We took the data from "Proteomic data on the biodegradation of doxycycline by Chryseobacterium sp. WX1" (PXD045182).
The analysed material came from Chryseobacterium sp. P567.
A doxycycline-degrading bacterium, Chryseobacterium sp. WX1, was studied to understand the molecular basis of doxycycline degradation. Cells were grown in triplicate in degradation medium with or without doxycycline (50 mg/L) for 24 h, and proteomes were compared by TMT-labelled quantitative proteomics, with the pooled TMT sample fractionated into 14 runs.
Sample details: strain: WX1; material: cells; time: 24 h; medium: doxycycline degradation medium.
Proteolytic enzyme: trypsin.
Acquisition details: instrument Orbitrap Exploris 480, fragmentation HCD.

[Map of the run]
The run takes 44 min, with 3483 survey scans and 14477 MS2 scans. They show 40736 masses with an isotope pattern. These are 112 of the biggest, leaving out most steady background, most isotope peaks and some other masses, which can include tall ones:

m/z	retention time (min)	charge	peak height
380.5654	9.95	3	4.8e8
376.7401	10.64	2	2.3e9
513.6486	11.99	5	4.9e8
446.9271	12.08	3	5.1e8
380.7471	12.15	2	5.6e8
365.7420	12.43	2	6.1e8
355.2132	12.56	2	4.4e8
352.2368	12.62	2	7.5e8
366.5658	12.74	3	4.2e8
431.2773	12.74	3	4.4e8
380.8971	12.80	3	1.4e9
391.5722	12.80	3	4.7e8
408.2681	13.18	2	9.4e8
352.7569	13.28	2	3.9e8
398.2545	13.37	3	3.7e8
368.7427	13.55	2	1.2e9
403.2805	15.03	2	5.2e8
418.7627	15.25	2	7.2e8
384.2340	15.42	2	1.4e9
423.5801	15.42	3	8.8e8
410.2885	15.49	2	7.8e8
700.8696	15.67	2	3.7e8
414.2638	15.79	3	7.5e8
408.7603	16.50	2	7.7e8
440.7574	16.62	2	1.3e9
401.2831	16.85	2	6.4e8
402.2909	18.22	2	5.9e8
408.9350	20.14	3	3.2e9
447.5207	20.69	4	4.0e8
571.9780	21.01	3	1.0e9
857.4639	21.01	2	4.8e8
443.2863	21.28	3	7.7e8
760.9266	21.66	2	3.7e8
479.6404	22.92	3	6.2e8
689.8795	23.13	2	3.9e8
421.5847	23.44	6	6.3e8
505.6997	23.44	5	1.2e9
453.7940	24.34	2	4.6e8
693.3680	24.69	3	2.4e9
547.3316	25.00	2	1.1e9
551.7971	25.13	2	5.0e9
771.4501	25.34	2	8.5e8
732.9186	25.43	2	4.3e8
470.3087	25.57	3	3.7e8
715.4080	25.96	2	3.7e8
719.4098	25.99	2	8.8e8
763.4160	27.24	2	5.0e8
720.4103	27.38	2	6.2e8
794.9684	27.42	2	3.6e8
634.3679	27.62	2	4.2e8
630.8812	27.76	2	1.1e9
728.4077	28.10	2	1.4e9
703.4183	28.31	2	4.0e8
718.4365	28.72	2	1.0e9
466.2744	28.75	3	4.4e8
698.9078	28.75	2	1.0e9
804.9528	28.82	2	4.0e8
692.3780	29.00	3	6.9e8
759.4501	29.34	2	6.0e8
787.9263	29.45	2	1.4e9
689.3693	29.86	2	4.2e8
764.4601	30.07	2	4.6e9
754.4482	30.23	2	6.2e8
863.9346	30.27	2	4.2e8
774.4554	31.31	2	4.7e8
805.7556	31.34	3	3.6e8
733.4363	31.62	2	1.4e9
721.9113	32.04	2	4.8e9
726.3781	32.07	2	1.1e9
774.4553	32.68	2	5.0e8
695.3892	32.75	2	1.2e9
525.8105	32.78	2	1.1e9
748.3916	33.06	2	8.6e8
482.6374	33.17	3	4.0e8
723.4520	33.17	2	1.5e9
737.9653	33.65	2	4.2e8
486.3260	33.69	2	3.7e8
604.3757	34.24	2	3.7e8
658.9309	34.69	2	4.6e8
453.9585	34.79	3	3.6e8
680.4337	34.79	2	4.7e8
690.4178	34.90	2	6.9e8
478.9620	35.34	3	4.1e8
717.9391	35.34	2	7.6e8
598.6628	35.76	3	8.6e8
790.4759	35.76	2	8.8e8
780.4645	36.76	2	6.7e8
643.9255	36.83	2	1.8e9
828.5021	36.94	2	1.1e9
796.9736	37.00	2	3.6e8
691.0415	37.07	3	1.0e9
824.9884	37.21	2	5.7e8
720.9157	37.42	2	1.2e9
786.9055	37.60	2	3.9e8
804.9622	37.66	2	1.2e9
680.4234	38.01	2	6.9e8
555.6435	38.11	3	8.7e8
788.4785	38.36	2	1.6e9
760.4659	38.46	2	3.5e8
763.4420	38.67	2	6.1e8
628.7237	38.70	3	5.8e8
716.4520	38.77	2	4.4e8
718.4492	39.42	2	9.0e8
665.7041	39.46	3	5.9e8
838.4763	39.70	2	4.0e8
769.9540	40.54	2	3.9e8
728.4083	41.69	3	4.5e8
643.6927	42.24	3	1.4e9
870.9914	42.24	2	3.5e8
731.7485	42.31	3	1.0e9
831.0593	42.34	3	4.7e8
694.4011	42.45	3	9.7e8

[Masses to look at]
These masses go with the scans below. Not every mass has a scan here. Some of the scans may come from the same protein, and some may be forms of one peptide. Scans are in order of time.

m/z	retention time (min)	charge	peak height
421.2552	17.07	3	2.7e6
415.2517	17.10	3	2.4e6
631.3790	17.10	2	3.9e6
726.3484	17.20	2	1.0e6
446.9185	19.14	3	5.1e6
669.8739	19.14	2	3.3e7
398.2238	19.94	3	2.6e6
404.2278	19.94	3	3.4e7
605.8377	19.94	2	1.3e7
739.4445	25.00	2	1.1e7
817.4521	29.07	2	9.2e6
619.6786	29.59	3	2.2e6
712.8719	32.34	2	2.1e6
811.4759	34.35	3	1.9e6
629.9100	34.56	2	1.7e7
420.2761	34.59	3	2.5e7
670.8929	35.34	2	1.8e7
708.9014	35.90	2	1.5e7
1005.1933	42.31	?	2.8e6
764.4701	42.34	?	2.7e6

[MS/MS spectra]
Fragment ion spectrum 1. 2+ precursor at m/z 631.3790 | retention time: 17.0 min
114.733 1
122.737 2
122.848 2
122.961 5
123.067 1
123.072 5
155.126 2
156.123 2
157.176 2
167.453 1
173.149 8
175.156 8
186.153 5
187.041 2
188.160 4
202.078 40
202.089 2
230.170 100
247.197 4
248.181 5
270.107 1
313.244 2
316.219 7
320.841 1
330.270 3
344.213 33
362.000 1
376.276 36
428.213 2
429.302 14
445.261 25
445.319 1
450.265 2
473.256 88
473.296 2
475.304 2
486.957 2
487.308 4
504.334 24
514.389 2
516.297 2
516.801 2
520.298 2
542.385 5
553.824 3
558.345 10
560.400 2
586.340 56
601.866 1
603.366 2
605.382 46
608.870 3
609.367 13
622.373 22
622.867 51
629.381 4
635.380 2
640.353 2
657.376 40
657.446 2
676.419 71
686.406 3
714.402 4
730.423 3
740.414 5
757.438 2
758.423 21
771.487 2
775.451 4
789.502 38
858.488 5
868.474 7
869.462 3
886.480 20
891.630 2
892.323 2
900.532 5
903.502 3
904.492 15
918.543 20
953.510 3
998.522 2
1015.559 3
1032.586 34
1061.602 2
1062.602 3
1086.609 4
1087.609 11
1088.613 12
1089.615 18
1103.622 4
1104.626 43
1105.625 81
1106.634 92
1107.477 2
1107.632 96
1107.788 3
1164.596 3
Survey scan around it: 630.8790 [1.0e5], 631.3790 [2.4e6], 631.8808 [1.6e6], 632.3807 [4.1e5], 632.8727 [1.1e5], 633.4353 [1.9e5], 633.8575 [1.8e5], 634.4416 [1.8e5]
What it could be: {"[TMT6plex]-NEIATQK[TMT6plex]": "99%"}
Annotation: 376.28 is y1, 504.33 is y2, 605.38 is y3, 676.42 is y4, 789.50 is y5, 918.54 is y6, 344.21 is b1, 473.26 is b2, 586.34 is b3, 657.38 is b4, 758.42 is b5, 886.48 is b6, 487.31 is y2-NH3, 771.49 is y5-H2O, 900.53 is y6-H2O, 640.35 is b4-NH3, 740.41 is b5-H2O, 868.47 is b6-H2O, 869.46 is b6-NH3, 316.22 is a1, 445.26 is a2, 558.35 is a3, 629.38 is a4, 858.49 is a6, 622.37 is prec-H2O^2, 622.87 is prec-NH3^2, 230.17 is intact tag

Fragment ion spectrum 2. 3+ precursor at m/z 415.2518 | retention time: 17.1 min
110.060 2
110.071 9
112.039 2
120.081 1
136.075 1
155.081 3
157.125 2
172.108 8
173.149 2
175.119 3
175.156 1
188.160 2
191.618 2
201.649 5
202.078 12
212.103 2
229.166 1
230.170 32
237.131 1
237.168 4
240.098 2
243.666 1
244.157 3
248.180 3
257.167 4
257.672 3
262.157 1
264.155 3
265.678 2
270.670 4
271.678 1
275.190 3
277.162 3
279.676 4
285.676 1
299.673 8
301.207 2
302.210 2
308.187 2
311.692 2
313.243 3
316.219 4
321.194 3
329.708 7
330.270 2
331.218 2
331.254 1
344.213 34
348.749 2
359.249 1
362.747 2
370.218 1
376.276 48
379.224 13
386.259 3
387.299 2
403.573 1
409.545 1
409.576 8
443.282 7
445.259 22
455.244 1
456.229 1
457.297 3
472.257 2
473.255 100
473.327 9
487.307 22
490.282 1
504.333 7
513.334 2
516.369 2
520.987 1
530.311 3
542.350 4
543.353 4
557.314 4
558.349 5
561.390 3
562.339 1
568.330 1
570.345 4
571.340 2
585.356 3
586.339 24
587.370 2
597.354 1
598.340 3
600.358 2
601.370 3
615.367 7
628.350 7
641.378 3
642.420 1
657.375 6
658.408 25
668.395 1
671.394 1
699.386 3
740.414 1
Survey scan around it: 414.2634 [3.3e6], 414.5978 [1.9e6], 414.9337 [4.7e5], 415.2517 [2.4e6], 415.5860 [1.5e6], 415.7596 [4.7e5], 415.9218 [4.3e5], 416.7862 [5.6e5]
Compared with scan 1, the neutral mass is about 18.01 Da lighter. Recurring here: scan 1's b1, b2, b3, b4, y1 and y2. Shifted by that mass: that scan's b5 to 740.41, y3 to 587.37, y4 to 658.41.
What it could be: {"[TMT6plex]-NEIAT[Dehydrated]QK[TMT6plex]": "90%"}
Annotation: 376.28 is y1, 504.33 is y2, 587.37 is y3, 658.41 is y4, 329.71 is y4^2, 344.21 is b1, 473.26 is b2, 586.34 is b3, 657.38 is b4, 740.41 is b5, 359.25 is y1-NH3, 487.31 is y2-NH3, 244.16 is y2-NH3^2, 570.35 is y3-NH3, 285.68 is y3-NH3^2, 641.38 is y4-NH3, 321.19 is y4-NH3^2, 455.24 is b2-H2O, 456.23 is b2-NH3, 568.33 is b3-H2O, 316.22 is a1, 445.26 is a2, 558.35 is a3, 409.58 is prec-NH3^3, 155.08 is internal AT[Dehydrated], 212.10 is internal T[Dehydrated]Q, 230.17 is intact tag

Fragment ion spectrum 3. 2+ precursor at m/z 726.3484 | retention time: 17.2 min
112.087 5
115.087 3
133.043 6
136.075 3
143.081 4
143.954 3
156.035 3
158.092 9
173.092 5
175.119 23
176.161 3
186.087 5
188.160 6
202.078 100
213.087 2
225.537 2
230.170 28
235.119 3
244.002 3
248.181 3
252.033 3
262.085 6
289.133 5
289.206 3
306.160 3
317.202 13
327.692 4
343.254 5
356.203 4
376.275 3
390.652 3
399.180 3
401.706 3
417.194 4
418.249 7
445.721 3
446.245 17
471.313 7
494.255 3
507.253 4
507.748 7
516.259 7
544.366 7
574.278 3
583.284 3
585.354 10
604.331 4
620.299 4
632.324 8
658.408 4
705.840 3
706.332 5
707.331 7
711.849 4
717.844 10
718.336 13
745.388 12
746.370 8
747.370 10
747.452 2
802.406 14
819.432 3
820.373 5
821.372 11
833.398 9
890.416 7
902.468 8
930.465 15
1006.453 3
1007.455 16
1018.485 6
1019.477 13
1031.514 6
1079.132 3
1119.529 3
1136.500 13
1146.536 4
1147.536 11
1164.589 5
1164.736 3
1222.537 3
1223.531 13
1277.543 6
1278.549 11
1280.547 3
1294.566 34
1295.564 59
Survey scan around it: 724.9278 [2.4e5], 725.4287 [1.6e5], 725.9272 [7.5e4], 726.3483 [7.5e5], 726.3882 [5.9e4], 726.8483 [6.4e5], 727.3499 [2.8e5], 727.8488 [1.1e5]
What it could be: {"[TMT6plex]-SEWNSGQQMR": "99%"}
Annotation: 175.12 is y1, 306.16 is y2, 706.33 is y6, 820.37 is y7, 1006.45 is y8, 317.20 is b1, 446.25 is b2, 632.32 is b3, 746.37 is b4, 833.40 is b5, 890.42 is b6, 1018.49 is b7, 1146.54 is b8, 158.09 is y1-NH3, 289.13 is y2-NH3, 417.19 is y3-NH3, 289.21 is a1, 418.25 is a2, 604.33 is a3, 717.84 is prec-NH3^2, 112.09 is imm R-NH3, 230.17 is intact tag

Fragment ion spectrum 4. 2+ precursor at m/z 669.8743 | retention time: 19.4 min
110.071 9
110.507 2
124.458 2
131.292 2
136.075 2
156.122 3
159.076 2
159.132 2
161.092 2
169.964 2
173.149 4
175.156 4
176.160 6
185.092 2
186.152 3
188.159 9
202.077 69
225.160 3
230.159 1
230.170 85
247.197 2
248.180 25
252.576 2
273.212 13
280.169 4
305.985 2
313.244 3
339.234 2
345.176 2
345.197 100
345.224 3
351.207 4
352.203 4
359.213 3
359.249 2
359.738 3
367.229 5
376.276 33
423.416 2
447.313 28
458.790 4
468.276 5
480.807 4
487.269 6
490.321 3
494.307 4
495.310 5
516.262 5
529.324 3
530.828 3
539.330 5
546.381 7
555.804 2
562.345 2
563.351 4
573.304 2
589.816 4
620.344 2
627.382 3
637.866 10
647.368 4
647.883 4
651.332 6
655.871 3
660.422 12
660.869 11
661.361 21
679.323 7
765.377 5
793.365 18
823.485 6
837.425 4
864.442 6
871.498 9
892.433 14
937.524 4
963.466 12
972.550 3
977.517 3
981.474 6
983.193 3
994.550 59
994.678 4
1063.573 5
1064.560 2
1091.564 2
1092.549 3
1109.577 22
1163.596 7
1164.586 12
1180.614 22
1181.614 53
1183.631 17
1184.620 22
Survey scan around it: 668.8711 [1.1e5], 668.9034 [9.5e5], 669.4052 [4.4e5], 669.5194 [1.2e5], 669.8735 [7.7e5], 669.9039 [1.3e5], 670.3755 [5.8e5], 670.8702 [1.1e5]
What it could be: {"[TMT6plex]-N[Deamidated]GNYNVAK[TMT6plex]": "99%"}
Annotation: 376.28 is y1, 447.31 is y2, 546.38 is y3, 660.42 is y4, 823.49 is y5, 937.52 is y6, 994.55 is y7, 345.20 is b1, 516.26 is b3, 679.32 is b4, 793.37 is b5, 892.43 is b6, 963.47 is b7, 359.25 is y1-NH3, 977.52 is y7-NH3, 651.33 is a4, 864.44 is a6, 660.87 is prec-H2O^2, 661.36 is prec-NH3^2, 136.08 is imm Y, 230.17 is intact tag

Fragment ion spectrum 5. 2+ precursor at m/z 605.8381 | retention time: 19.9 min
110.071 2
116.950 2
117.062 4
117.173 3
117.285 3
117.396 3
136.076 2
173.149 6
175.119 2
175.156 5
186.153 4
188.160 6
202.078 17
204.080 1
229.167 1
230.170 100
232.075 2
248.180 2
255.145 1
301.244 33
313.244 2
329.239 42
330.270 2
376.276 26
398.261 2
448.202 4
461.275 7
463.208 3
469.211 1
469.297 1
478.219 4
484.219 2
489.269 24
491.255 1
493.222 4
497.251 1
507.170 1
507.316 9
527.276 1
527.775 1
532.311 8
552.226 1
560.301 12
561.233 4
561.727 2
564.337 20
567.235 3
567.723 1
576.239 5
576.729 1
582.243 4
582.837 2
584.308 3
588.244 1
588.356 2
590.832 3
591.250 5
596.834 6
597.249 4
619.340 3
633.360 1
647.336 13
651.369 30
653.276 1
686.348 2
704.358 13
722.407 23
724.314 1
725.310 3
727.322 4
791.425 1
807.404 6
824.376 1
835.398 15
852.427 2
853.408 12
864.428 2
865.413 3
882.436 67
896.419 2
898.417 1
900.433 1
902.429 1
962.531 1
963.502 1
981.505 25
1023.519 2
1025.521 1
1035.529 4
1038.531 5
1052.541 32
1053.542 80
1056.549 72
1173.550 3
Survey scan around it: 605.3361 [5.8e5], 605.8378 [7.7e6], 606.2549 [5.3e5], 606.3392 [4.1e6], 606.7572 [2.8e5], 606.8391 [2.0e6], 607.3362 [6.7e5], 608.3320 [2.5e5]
What it could be: {"[TMT6plex]-VC[Carbamidomethyl]ASGMK[TMT6plex]": "99%"}
Annotation: 376.28 is y1, 507.32 is y2, 564.34 is y3, 651.37 is y4, 722.41 is y5, 882.44 is y6, 329.24 is b1, 489.27 is b2, 560.30 is b3, 647.34 is b4, 704.36 is b5, 835.40 is b6, 633.36 is y4-H2O, 864.43 is y6-H2O, 865.41 is y6-NH3, 686.35 is b5-H2O, 301.24 is a1, 461.28 is a2, 532.31 is a3, 619.34 is a4, 807.40 is a6, 596.83 is prec-H2O^2, 204.08 is internal C[Carbamidomethyl]A-CO, 232.08 is internal C[Carbamidomethyl]A, 230.17 is intact tag

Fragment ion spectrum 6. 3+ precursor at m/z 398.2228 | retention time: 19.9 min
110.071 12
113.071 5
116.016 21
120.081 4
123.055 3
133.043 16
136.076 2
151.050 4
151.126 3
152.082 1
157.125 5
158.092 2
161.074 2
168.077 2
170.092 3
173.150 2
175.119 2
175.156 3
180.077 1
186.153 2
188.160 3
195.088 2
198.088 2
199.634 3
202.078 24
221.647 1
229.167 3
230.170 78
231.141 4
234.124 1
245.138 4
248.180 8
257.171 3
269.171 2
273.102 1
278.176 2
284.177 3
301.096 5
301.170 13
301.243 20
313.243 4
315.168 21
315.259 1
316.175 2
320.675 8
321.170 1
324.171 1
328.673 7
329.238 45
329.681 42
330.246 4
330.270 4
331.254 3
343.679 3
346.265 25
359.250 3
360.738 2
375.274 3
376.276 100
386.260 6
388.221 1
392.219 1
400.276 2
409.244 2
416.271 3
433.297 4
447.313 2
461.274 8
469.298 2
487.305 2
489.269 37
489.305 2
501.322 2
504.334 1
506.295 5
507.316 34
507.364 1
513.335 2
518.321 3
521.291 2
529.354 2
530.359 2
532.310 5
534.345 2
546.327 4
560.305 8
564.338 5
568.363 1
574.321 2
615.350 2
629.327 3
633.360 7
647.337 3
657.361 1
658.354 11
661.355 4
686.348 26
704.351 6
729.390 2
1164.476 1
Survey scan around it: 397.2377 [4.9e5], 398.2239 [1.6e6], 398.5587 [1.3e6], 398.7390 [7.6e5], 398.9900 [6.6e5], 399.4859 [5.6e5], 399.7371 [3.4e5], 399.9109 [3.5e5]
What it could be: unassigned

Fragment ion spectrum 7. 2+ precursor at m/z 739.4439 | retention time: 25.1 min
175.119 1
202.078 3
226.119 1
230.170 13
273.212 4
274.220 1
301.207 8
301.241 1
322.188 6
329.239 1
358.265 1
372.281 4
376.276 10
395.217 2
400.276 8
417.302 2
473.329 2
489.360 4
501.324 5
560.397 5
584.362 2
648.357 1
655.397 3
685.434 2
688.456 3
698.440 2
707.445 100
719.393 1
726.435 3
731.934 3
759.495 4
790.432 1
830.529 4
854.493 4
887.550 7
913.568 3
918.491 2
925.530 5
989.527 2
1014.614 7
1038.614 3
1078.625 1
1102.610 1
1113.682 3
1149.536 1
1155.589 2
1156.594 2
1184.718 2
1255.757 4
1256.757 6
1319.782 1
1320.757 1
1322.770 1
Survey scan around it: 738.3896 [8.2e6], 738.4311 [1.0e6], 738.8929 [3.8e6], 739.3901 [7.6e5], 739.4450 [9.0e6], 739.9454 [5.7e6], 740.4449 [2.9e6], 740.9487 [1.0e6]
What it could be: {"[TMT6plex]-AVTM[Oxidation]AAQAIK[TMT6plex]": "99%"}
Annotation: 376.28 is y1, 489.36 is y2, 560.40 is y3, 688.46 is y4, 759.50 is y5, 830.53 is y6, 301.21 is b1, 400.28 is b2, 501.32 is b3, 648.36 is b4, 719.39 is b5, 790.43 is b6, 918.49 is b7, 989.53 is b8, 1102.61 is b9, 358.27 is y1-H2O, 913.57 is y7-CH4SO, 1014.61 is y8-CH4SO, 1113.68 is y9-CH4SO, 584.36 is b4-CH4SO, 655.40 is b5-CH4SO, 726.44 is b6-CH4SO, 854.49 is b7-CH4SO, 925.53 is b8-CH4SO, 1038.61 is b9-CH4SO, 273.21 is a1, 372.28 is a2, 473.33 is a3, 707.45 is prec-CH4SO^2, 230.17 is intact tag

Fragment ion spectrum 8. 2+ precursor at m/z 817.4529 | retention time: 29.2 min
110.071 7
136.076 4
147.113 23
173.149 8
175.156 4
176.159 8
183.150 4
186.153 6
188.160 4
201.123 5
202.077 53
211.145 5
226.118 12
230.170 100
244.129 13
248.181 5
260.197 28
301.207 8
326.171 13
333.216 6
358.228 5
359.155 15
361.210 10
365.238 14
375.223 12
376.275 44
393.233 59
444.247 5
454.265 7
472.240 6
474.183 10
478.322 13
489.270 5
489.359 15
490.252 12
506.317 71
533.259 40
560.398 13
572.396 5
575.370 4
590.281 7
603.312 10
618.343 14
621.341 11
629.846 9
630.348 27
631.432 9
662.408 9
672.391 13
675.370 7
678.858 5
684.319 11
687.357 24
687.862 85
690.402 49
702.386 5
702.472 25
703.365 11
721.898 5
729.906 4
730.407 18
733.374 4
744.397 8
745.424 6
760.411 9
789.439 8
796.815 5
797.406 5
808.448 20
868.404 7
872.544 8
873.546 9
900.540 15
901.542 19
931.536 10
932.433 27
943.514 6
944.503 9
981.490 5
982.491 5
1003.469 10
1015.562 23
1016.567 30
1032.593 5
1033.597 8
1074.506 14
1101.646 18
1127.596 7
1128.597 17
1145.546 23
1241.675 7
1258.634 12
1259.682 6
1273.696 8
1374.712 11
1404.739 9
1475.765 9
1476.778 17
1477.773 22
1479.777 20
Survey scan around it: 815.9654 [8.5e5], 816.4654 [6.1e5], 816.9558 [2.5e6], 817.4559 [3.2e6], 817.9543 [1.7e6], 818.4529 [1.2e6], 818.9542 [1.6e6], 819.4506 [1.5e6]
What it could be: {"[TMT6plex]-MGDGINDAAAIK[TMT6plex]": "99%"}
Annotation: 376.28 is y1, 489.36 is y2, 560.40 is y3, 631.43 is y4, 702.47 is y5, 931.54 is y7, 1101.65 is y9, 1273.70 is y11, 361.21 is b1, 533.26 is b3, 590.28 is b4, 703.37 is b5, 932.43 is b7, 1003.47 is b8, 1074.51 is b9, 1145.55 is b10, 1258.63 is b11, 333.22 is a1, 675.37 is a5, 808.45 is prec-H2O^2, 230.17 is intact tag

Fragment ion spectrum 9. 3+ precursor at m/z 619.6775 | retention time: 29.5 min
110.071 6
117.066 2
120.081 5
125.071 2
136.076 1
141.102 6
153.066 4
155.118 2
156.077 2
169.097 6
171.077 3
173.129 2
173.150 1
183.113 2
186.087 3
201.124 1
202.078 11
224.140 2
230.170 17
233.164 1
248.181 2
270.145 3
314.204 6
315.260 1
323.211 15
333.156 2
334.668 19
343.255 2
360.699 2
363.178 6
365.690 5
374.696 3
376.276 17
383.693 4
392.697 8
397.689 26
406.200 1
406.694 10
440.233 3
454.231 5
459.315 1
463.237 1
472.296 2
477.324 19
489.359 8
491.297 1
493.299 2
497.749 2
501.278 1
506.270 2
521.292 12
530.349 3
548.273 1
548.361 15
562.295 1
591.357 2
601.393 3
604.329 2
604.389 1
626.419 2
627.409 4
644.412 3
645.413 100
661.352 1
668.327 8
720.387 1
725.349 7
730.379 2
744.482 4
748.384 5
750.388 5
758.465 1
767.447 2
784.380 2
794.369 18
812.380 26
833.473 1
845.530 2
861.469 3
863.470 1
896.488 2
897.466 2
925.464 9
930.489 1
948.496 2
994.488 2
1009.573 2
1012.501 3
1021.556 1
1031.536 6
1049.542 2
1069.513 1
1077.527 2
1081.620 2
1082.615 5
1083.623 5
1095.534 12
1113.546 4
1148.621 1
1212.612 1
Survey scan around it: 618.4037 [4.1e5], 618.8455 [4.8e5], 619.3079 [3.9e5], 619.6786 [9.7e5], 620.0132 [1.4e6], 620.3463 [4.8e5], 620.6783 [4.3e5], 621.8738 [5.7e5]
What it could be: {"[TMT6plex]-GSFM[Oxidation]GSLSTVPATK[TMT6plex]": "99%"}
Annotation: 376.28 is y1, 477.32 is y2, 548.36 is y3, 645.41 is y4, 323.21 is y4^2, 744.48 is y5, 845.53 is y6, 521.29 is b3, 668.33 is b4, 725.35 is b5, 812.38 is b6, 925.46 is b7, 1012.50 is b8, 1113.55 is b9, 1212.61 is b10, 459.32 is y2-H2O, 530.35 is y3-H2O, 627.41 is y4-H2O, 314.20 is y4-H2O^2, 604.33 is b4-CH4SO, 661.35 is b5-CH4SO, 748.38 is b6-CH4SO, 794.37 is b6-H2O, 861.47 is b7-CH4SO, 948.50 is b8-CH4SO, 994.49 is b8-H2O, 1049.54 is b9-CH4SO, 1095.53 is b9-H2O, 1148.62 is b10-CH4SO, 493.30 is a3, 897.47 is a7, 141.10 is internal PA-CO, 169.10 is internal PA, 173.13 is internal SL-CO, 183.11 is internal SL-H2O, 201.12 is internal SL, 270.15 is internal PAT, 120.08 is imm F, 230.17 is intact tag

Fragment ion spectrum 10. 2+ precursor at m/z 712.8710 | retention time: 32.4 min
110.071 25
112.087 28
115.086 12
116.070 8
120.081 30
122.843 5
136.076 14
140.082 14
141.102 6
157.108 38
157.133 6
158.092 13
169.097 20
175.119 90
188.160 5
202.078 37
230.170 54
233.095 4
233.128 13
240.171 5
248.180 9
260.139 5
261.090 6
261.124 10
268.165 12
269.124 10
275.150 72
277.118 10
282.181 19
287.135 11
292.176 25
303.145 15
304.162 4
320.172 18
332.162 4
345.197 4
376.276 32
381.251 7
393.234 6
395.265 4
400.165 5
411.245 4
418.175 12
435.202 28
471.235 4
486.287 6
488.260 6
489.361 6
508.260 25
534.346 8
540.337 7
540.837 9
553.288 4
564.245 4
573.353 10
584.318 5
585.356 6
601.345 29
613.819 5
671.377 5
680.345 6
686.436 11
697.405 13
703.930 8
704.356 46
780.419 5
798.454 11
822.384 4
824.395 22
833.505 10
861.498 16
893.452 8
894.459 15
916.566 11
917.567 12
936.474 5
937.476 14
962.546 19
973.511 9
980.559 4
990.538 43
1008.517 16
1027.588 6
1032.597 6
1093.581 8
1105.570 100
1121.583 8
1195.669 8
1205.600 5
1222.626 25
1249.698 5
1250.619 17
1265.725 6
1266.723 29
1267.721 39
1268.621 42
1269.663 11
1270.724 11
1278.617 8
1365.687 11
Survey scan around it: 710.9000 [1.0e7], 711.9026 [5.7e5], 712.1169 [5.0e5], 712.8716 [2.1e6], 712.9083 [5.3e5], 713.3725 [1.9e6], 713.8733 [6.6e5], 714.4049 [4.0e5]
What it could be: {"RYPAIIFEMER": "99%"}
Annotation: 175.12 is y1, 304.16 is y2, 435.20 is y3, 564.25 is y4, 824.40 is y6, 937.48 is y7, 1008.52 is y8, 1105.57 is y9, 553.29 is y9^2, 1268.62 is y10, 320.17 is b2, 488.26 is b4, 601.35 is b5, 861.50 is b7, 990.54 is b8, 1121.58 is b9, 1250.62 is b10, 157.11 is y1-H2O, 158.09 is y1-NH3, 287.14 is y2-NH3, 418.18 is y3-NH3, 303.15 is b2-NH3, 471.24 is b4-NH3, 584.32 is b5-NH3, 697.41 is b6-NH3, 973.51 is b8-NH3, 292.18 is a2, 573.35 is a5, 833.51 is a7, 962.55 is a8, 1093.58 is a9, 1222.63 is a10, 704.36 is prec-NH3^2, 141.10 is internal PA-CO, 169.10 is internal PA, 233.10 is internal EM-CO, 233.13 is internal YP-CO, 261.09 is internal EM, 261.12 is internal YP, 277.12 is internal FE, 282.18 is internal PAI, 332.16 is internal YPA, 395.27 is internal PAII, 671.38 is internal PAIIFE, 112.09 is imm R-NH3, 120.08 is imm F, 136.08 is imm Y

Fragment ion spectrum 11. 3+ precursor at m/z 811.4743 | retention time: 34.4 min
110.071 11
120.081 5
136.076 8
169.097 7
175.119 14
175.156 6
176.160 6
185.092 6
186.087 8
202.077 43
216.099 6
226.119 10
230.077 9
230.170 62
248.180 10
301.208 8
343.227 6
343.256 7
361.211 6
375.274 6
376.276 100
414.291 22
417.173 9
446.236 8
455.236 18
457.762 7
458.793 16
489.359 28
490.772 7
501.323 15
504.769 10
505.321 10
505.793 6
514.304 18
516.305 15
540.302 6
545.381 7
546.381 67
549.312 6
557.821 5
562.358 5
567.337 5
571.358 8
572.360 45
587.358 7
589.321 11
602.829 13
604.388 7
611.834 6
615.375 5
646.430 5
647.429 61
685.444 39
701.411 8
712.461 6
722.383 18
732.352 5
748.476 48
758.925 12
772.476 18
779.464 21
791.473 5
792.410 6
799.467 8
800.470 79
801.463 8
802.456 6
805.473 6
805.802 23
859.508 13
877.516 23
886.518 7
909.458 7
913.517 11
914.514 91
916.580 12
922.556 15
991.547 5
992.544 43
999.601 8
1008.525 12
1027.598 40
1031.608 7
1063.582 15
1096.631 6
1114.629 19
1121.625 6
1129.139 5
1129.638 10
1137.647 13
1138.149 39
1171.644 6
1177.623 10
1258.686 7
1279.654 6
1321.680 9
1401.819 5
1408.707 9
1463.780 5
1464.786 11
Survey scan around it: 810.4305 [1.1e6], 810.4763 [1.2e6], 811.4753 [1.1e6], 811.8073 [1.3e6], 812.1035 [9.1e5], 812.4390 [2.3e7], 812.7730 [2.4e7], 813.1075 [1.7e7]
What it could be: {"[TMT6plex]-MIDK[TMT6plex]LNIDDIK[TMT6plex]PSSR": "90%"}
Annotation: 175.12 is y1, 446.24 is y4, 916.58 is y6, 458.79 is y6^2, 1031.61 is y7, 516.31 is y7^2, 922.56 is y12^2, 615.38 is y12^3, 361.21 is b1, 589.32 is b3, 587.36 is b6^2, 1401.82 is b8, 701.41 is b8^2, 758.93 is b9^2, 1027.60 is y14-H2O^2, 805.47 is prec-H2O^3, 805.80 is prec-NH3^3, 230.17 is intact tag

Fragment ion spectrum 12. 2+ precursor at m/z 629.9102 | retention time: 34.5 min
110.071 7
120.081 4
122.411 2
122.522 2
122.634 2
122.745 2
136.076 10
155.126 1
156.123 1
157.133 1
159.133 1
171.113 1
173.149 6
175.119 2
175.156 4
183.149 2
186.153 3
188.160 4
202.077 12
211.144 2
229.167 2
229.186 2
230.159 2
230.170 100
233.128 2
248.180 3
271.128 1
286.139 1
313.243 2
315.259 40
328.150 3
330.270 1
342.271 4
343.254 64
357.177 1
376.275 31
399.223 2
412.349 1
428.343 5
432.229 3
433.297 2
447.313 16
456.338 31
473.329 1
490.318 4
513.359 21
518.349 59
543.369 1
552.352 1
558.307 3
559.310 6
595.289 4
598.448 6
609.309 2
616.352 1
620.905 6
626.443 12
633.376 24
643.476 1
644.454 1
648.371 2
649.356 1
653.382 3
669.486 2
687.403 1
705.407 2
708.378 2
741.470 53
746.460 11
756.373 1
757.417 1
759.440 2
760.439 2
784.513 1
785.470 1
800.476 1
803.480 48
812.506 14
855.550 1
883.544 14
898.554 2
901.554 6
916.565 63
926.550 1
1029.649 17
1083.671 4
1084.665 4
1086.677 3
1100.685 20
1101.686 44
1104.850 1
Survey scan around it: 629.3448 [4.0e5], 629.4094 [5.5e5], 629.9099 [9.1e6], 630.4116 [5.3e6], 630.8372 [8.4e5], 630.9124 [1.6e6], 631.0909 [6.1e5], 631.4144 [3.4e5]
What it could be: {"[TMT6plex]-ILGLDAAK[TMT6plex]": "99%"}
Annotation: 376.28 is y1, 447.31 is y2, 518.35 is y3, 633.38 is y4, 746.46 is y5, 803.48 is y6, 916.57 is y7, 343.25 is b1, 456.34 is b2, 513.36 is b3, 626.44 is b4, 741.47 is b5, 812.51 is b6, 883.54 is b7, 616.35 is y4-NH3, 785.47 is y6-H2O, 898.55 is y7-H2O, 315.26 is a1, 428.34 is a2, 598.45 is a4, 784.51 is a6, 855.55 is a7, 620.91 is prec-H2O^2, 171.11 is internal LG, 286.14 is internal GLD, 357.18 is internal GLDA, 399.22 is internal LGLD, 230.17 is intact tag

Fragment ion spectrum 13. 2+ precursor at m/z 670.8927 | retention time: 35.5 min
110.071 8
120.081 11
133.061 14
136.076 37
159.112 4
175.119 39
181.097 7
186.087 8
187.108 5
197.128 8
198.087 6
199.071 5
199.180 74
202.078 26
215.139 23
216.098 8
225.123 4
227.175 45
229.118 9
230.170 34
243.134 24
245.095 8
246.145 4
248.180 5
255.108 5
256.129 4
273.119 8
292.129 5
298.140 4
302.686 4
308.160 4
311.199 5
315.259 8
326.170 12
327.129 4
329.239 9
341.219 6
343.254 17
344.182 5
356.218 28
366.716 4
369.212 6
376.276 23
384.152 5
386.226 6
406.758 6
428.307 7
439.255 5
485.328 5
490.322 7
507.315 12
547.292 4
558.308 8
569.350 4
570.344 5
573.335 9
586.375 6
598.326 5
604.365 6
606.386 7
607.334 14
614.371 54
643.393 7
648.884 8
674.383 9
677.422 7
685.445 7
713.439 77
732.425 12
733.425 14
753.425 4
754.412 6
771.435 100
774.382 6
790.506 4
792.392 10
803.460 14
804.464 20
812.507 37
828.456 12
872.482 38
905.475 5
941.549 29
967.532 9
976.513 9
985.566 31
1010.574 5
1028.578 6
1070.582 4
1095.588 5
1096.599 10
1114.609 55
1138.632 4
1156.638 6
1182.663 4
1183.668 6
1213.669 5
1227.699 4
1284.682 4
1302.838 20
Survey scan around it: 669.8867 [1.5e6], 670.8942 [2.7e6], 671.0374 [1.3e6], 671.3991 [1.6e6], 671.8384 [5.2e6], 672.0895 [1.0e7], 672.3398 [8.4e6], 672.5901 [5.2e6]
What it could be: {"IIELTPTGIIDR": "99%"}
Annotation: 175.12 is y1, 573.34 is y5, 674.38 is y6, 771.44 is y7, 386.23 is y7^2, 872.48 is y8, 985.57 is y9, 1114.61 is y10, 1227.70 is y11, 227.18 is b2, 356.22 is b3, 570.34 is b5, 273.12 is y2-NH3, 753.43 is y7-H2O, 754.41 is y7-NH3, 1096.60 is y10-H2O, 199.18 is a2, 256.13 is internal PTG, 326.17 is internal ELT-H2O, 344.18 is internal ELT, 369.21 is internal PTGI

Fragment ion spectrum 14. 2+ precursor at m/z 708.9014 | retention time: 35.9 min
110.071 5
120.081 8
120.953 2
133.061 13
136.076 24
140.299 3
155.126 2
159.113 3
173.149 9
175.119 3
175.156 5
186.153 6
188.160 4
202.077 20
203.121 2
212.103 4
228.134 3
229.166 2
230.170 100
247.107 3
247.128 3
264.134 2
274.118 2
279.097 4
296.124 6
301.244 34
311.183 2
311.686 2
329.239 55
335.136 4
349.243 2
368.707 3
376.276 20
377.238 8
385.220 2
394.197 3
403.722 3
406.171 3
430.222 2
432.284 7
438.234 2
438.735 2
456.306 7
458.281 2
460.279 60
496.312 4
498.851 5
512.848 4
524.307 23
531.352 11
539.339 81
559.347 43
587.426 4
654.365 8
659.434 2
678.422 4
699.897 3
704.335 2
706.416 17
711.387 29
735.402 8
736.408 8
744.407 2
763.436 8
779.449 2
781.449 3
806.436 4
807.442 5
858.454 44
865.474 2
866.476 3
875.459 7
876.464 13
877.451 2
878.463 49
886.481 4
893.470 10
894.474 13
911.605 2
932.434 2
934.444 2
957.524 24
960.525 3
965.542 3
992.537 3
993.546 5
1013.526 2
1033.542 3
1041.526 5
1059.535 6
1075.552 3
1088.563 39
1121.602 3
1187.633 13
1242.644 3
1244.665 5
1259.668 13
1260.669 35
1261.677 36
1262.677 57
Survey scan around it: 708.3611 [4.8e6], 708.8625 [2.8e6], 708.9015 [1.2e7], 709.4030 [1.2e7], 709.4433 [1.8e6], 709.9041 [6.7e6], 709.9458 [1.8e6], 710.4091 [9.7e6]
What it could be: {"[TMT6plex]-VMVFGDYK[TMT6plex]": "99%"}
Annotation: 376.28 is y1, 539.34 is y2, 654.37 is y3, 711.39 is y4, 858.45 is y5, 957.52 is y6, 1088.56 is y7, 329.24 is b1, 460.28 is b2, 559.35 is b3, 706.42 is b4, 763.44 is b5, 878.46 is b6, 1041.53 is b7, 301.24 is a1, 432.28 is a2, 531.35 is a3, 678.42 is a4, 1013.53 is a7, 699.90 is prec-H2O^2, 279.10 is internal DY, 120.08 is imm F, 136.08 is imm Y, 230.17 is intact tag

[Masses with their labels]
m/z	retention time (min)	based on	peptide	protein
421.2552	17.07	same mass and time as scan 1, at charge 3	[TMT6plex]-NEIATQK[TMT6plex]	mgtA
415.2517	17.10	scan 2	[TMT6plex]-NEIAT[Dehydrated]QK[TMT6plex]	mgtA
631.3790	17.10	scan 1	[TMT6plex]-NEIATQK[TMT6plex]	mgtA
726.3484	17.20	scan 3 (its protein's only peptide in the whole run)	[TMT6plex]-SEWNSGQQMR	Carbohydrate-binding protein (A0A411DMP2) (rests on one peptide)
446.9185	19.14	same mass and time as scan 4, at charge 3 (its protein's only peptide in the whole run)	[TMT6plex]-N[Deamidated]GNYNVAK[TMT6plex]	Outer membrane lipoprotein carrier protein LolA (A0A411DNT0) (rests on one peptide)
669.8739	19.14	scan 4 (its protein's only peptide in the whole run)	[TMT6plex]-N[Deamidated]GNYNVAK[TMT6plex]	Outer membrane lipoprotein carrier protein LolA (A0A411DNT0) (rests on one peptide)
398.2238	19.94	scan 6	unlabelled	-
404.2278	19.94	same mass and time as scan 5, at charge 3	[TMT6plex]-VC[Carbamidomethyl]ASGMK[TMT6plex]	acetyl-CoA C-acetyltransferase (A0A411DIA1)
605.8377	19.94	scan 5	[TMT6plex]-VC[Carbamidomethyl]ASGMK[TMT6plex]	acetyl-CoA C-acetyltransferase (A0A411DIA1)
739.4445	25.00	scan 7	[TMT6plex]-AVTM[Oxidation]AAQAIK[TMT6plex]	acetyl-CoA C-acetyltransferase (A0A411DIA1)
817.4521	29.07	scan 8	[TMT6plex]-MGDGINDAAAIK[TMT6plex]	mgtA
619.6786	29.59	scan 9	[TMT6plex]-GSFM[Oxidation]GSLSTVPATK[TMT6plex]	acetyl-CoA C-acetyltransferase (A0A411DIA1)
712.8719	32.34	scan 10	RYPAIIFEMER	Probable ATP-binding protein YbiT (A0AAD1DX06)
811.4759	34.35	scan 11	[TMT6plex]-MIDK[TMT6plex]LNIDDIK[TMT6plex]PSSR	Probable ATP-binding protein YbiT (A0AAD1DX06)
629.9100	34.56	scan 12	[TMT6plex]-ILGLDAAK[TMT6plex]	acetyl-CoA C-acetyltransferase (A0A411DIA1)
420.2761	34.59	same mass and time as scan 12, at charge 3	[TMT6plex]-ILGLDAAK[TMT6plex]	acetyl-CoA C-acetyltransferase (A0A411DIA1)
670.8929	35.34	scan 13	IIELTPTGIIDR	Probable ATP-binding protein YbiT (A0AAD1DX06)
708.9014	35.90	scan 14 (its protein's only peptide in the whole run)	[TMT6plex]-VMVFGDYK[TMT6plex]	Murein L,D-transpeptidase (A0AAD1DXA1) (rests on one peptide)
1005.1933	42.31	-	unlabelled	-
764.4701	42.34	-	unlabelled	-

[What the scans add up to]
- Scans 1, 2 and 8: 2 peptides of Magnesium-transporting ATPase, P-type 1 (mgtA, A0AAD0Z0D1, Chryseobacterium indologenes). These scans cover residues 55-61 and 630-641 of its 890 residues.
- Scans 5, 7, 9 and 12: 4 peptides of acetyl-CoA C-acetyltransferase (EU348_02640, A0A411DIA1, Chryseobacterium indologenes). These scans cover residues 15-28, 87-103 and 329-336 of its 392 residues.
- Scans 10, 11 and 13: 3 peptides of Probable ATP-binding protein YbiT (EG352_17465, A0AAD1DX06, Chryseobacterium indologenes). These scans cover residues 288-313 and 507-518 of its 540 residues.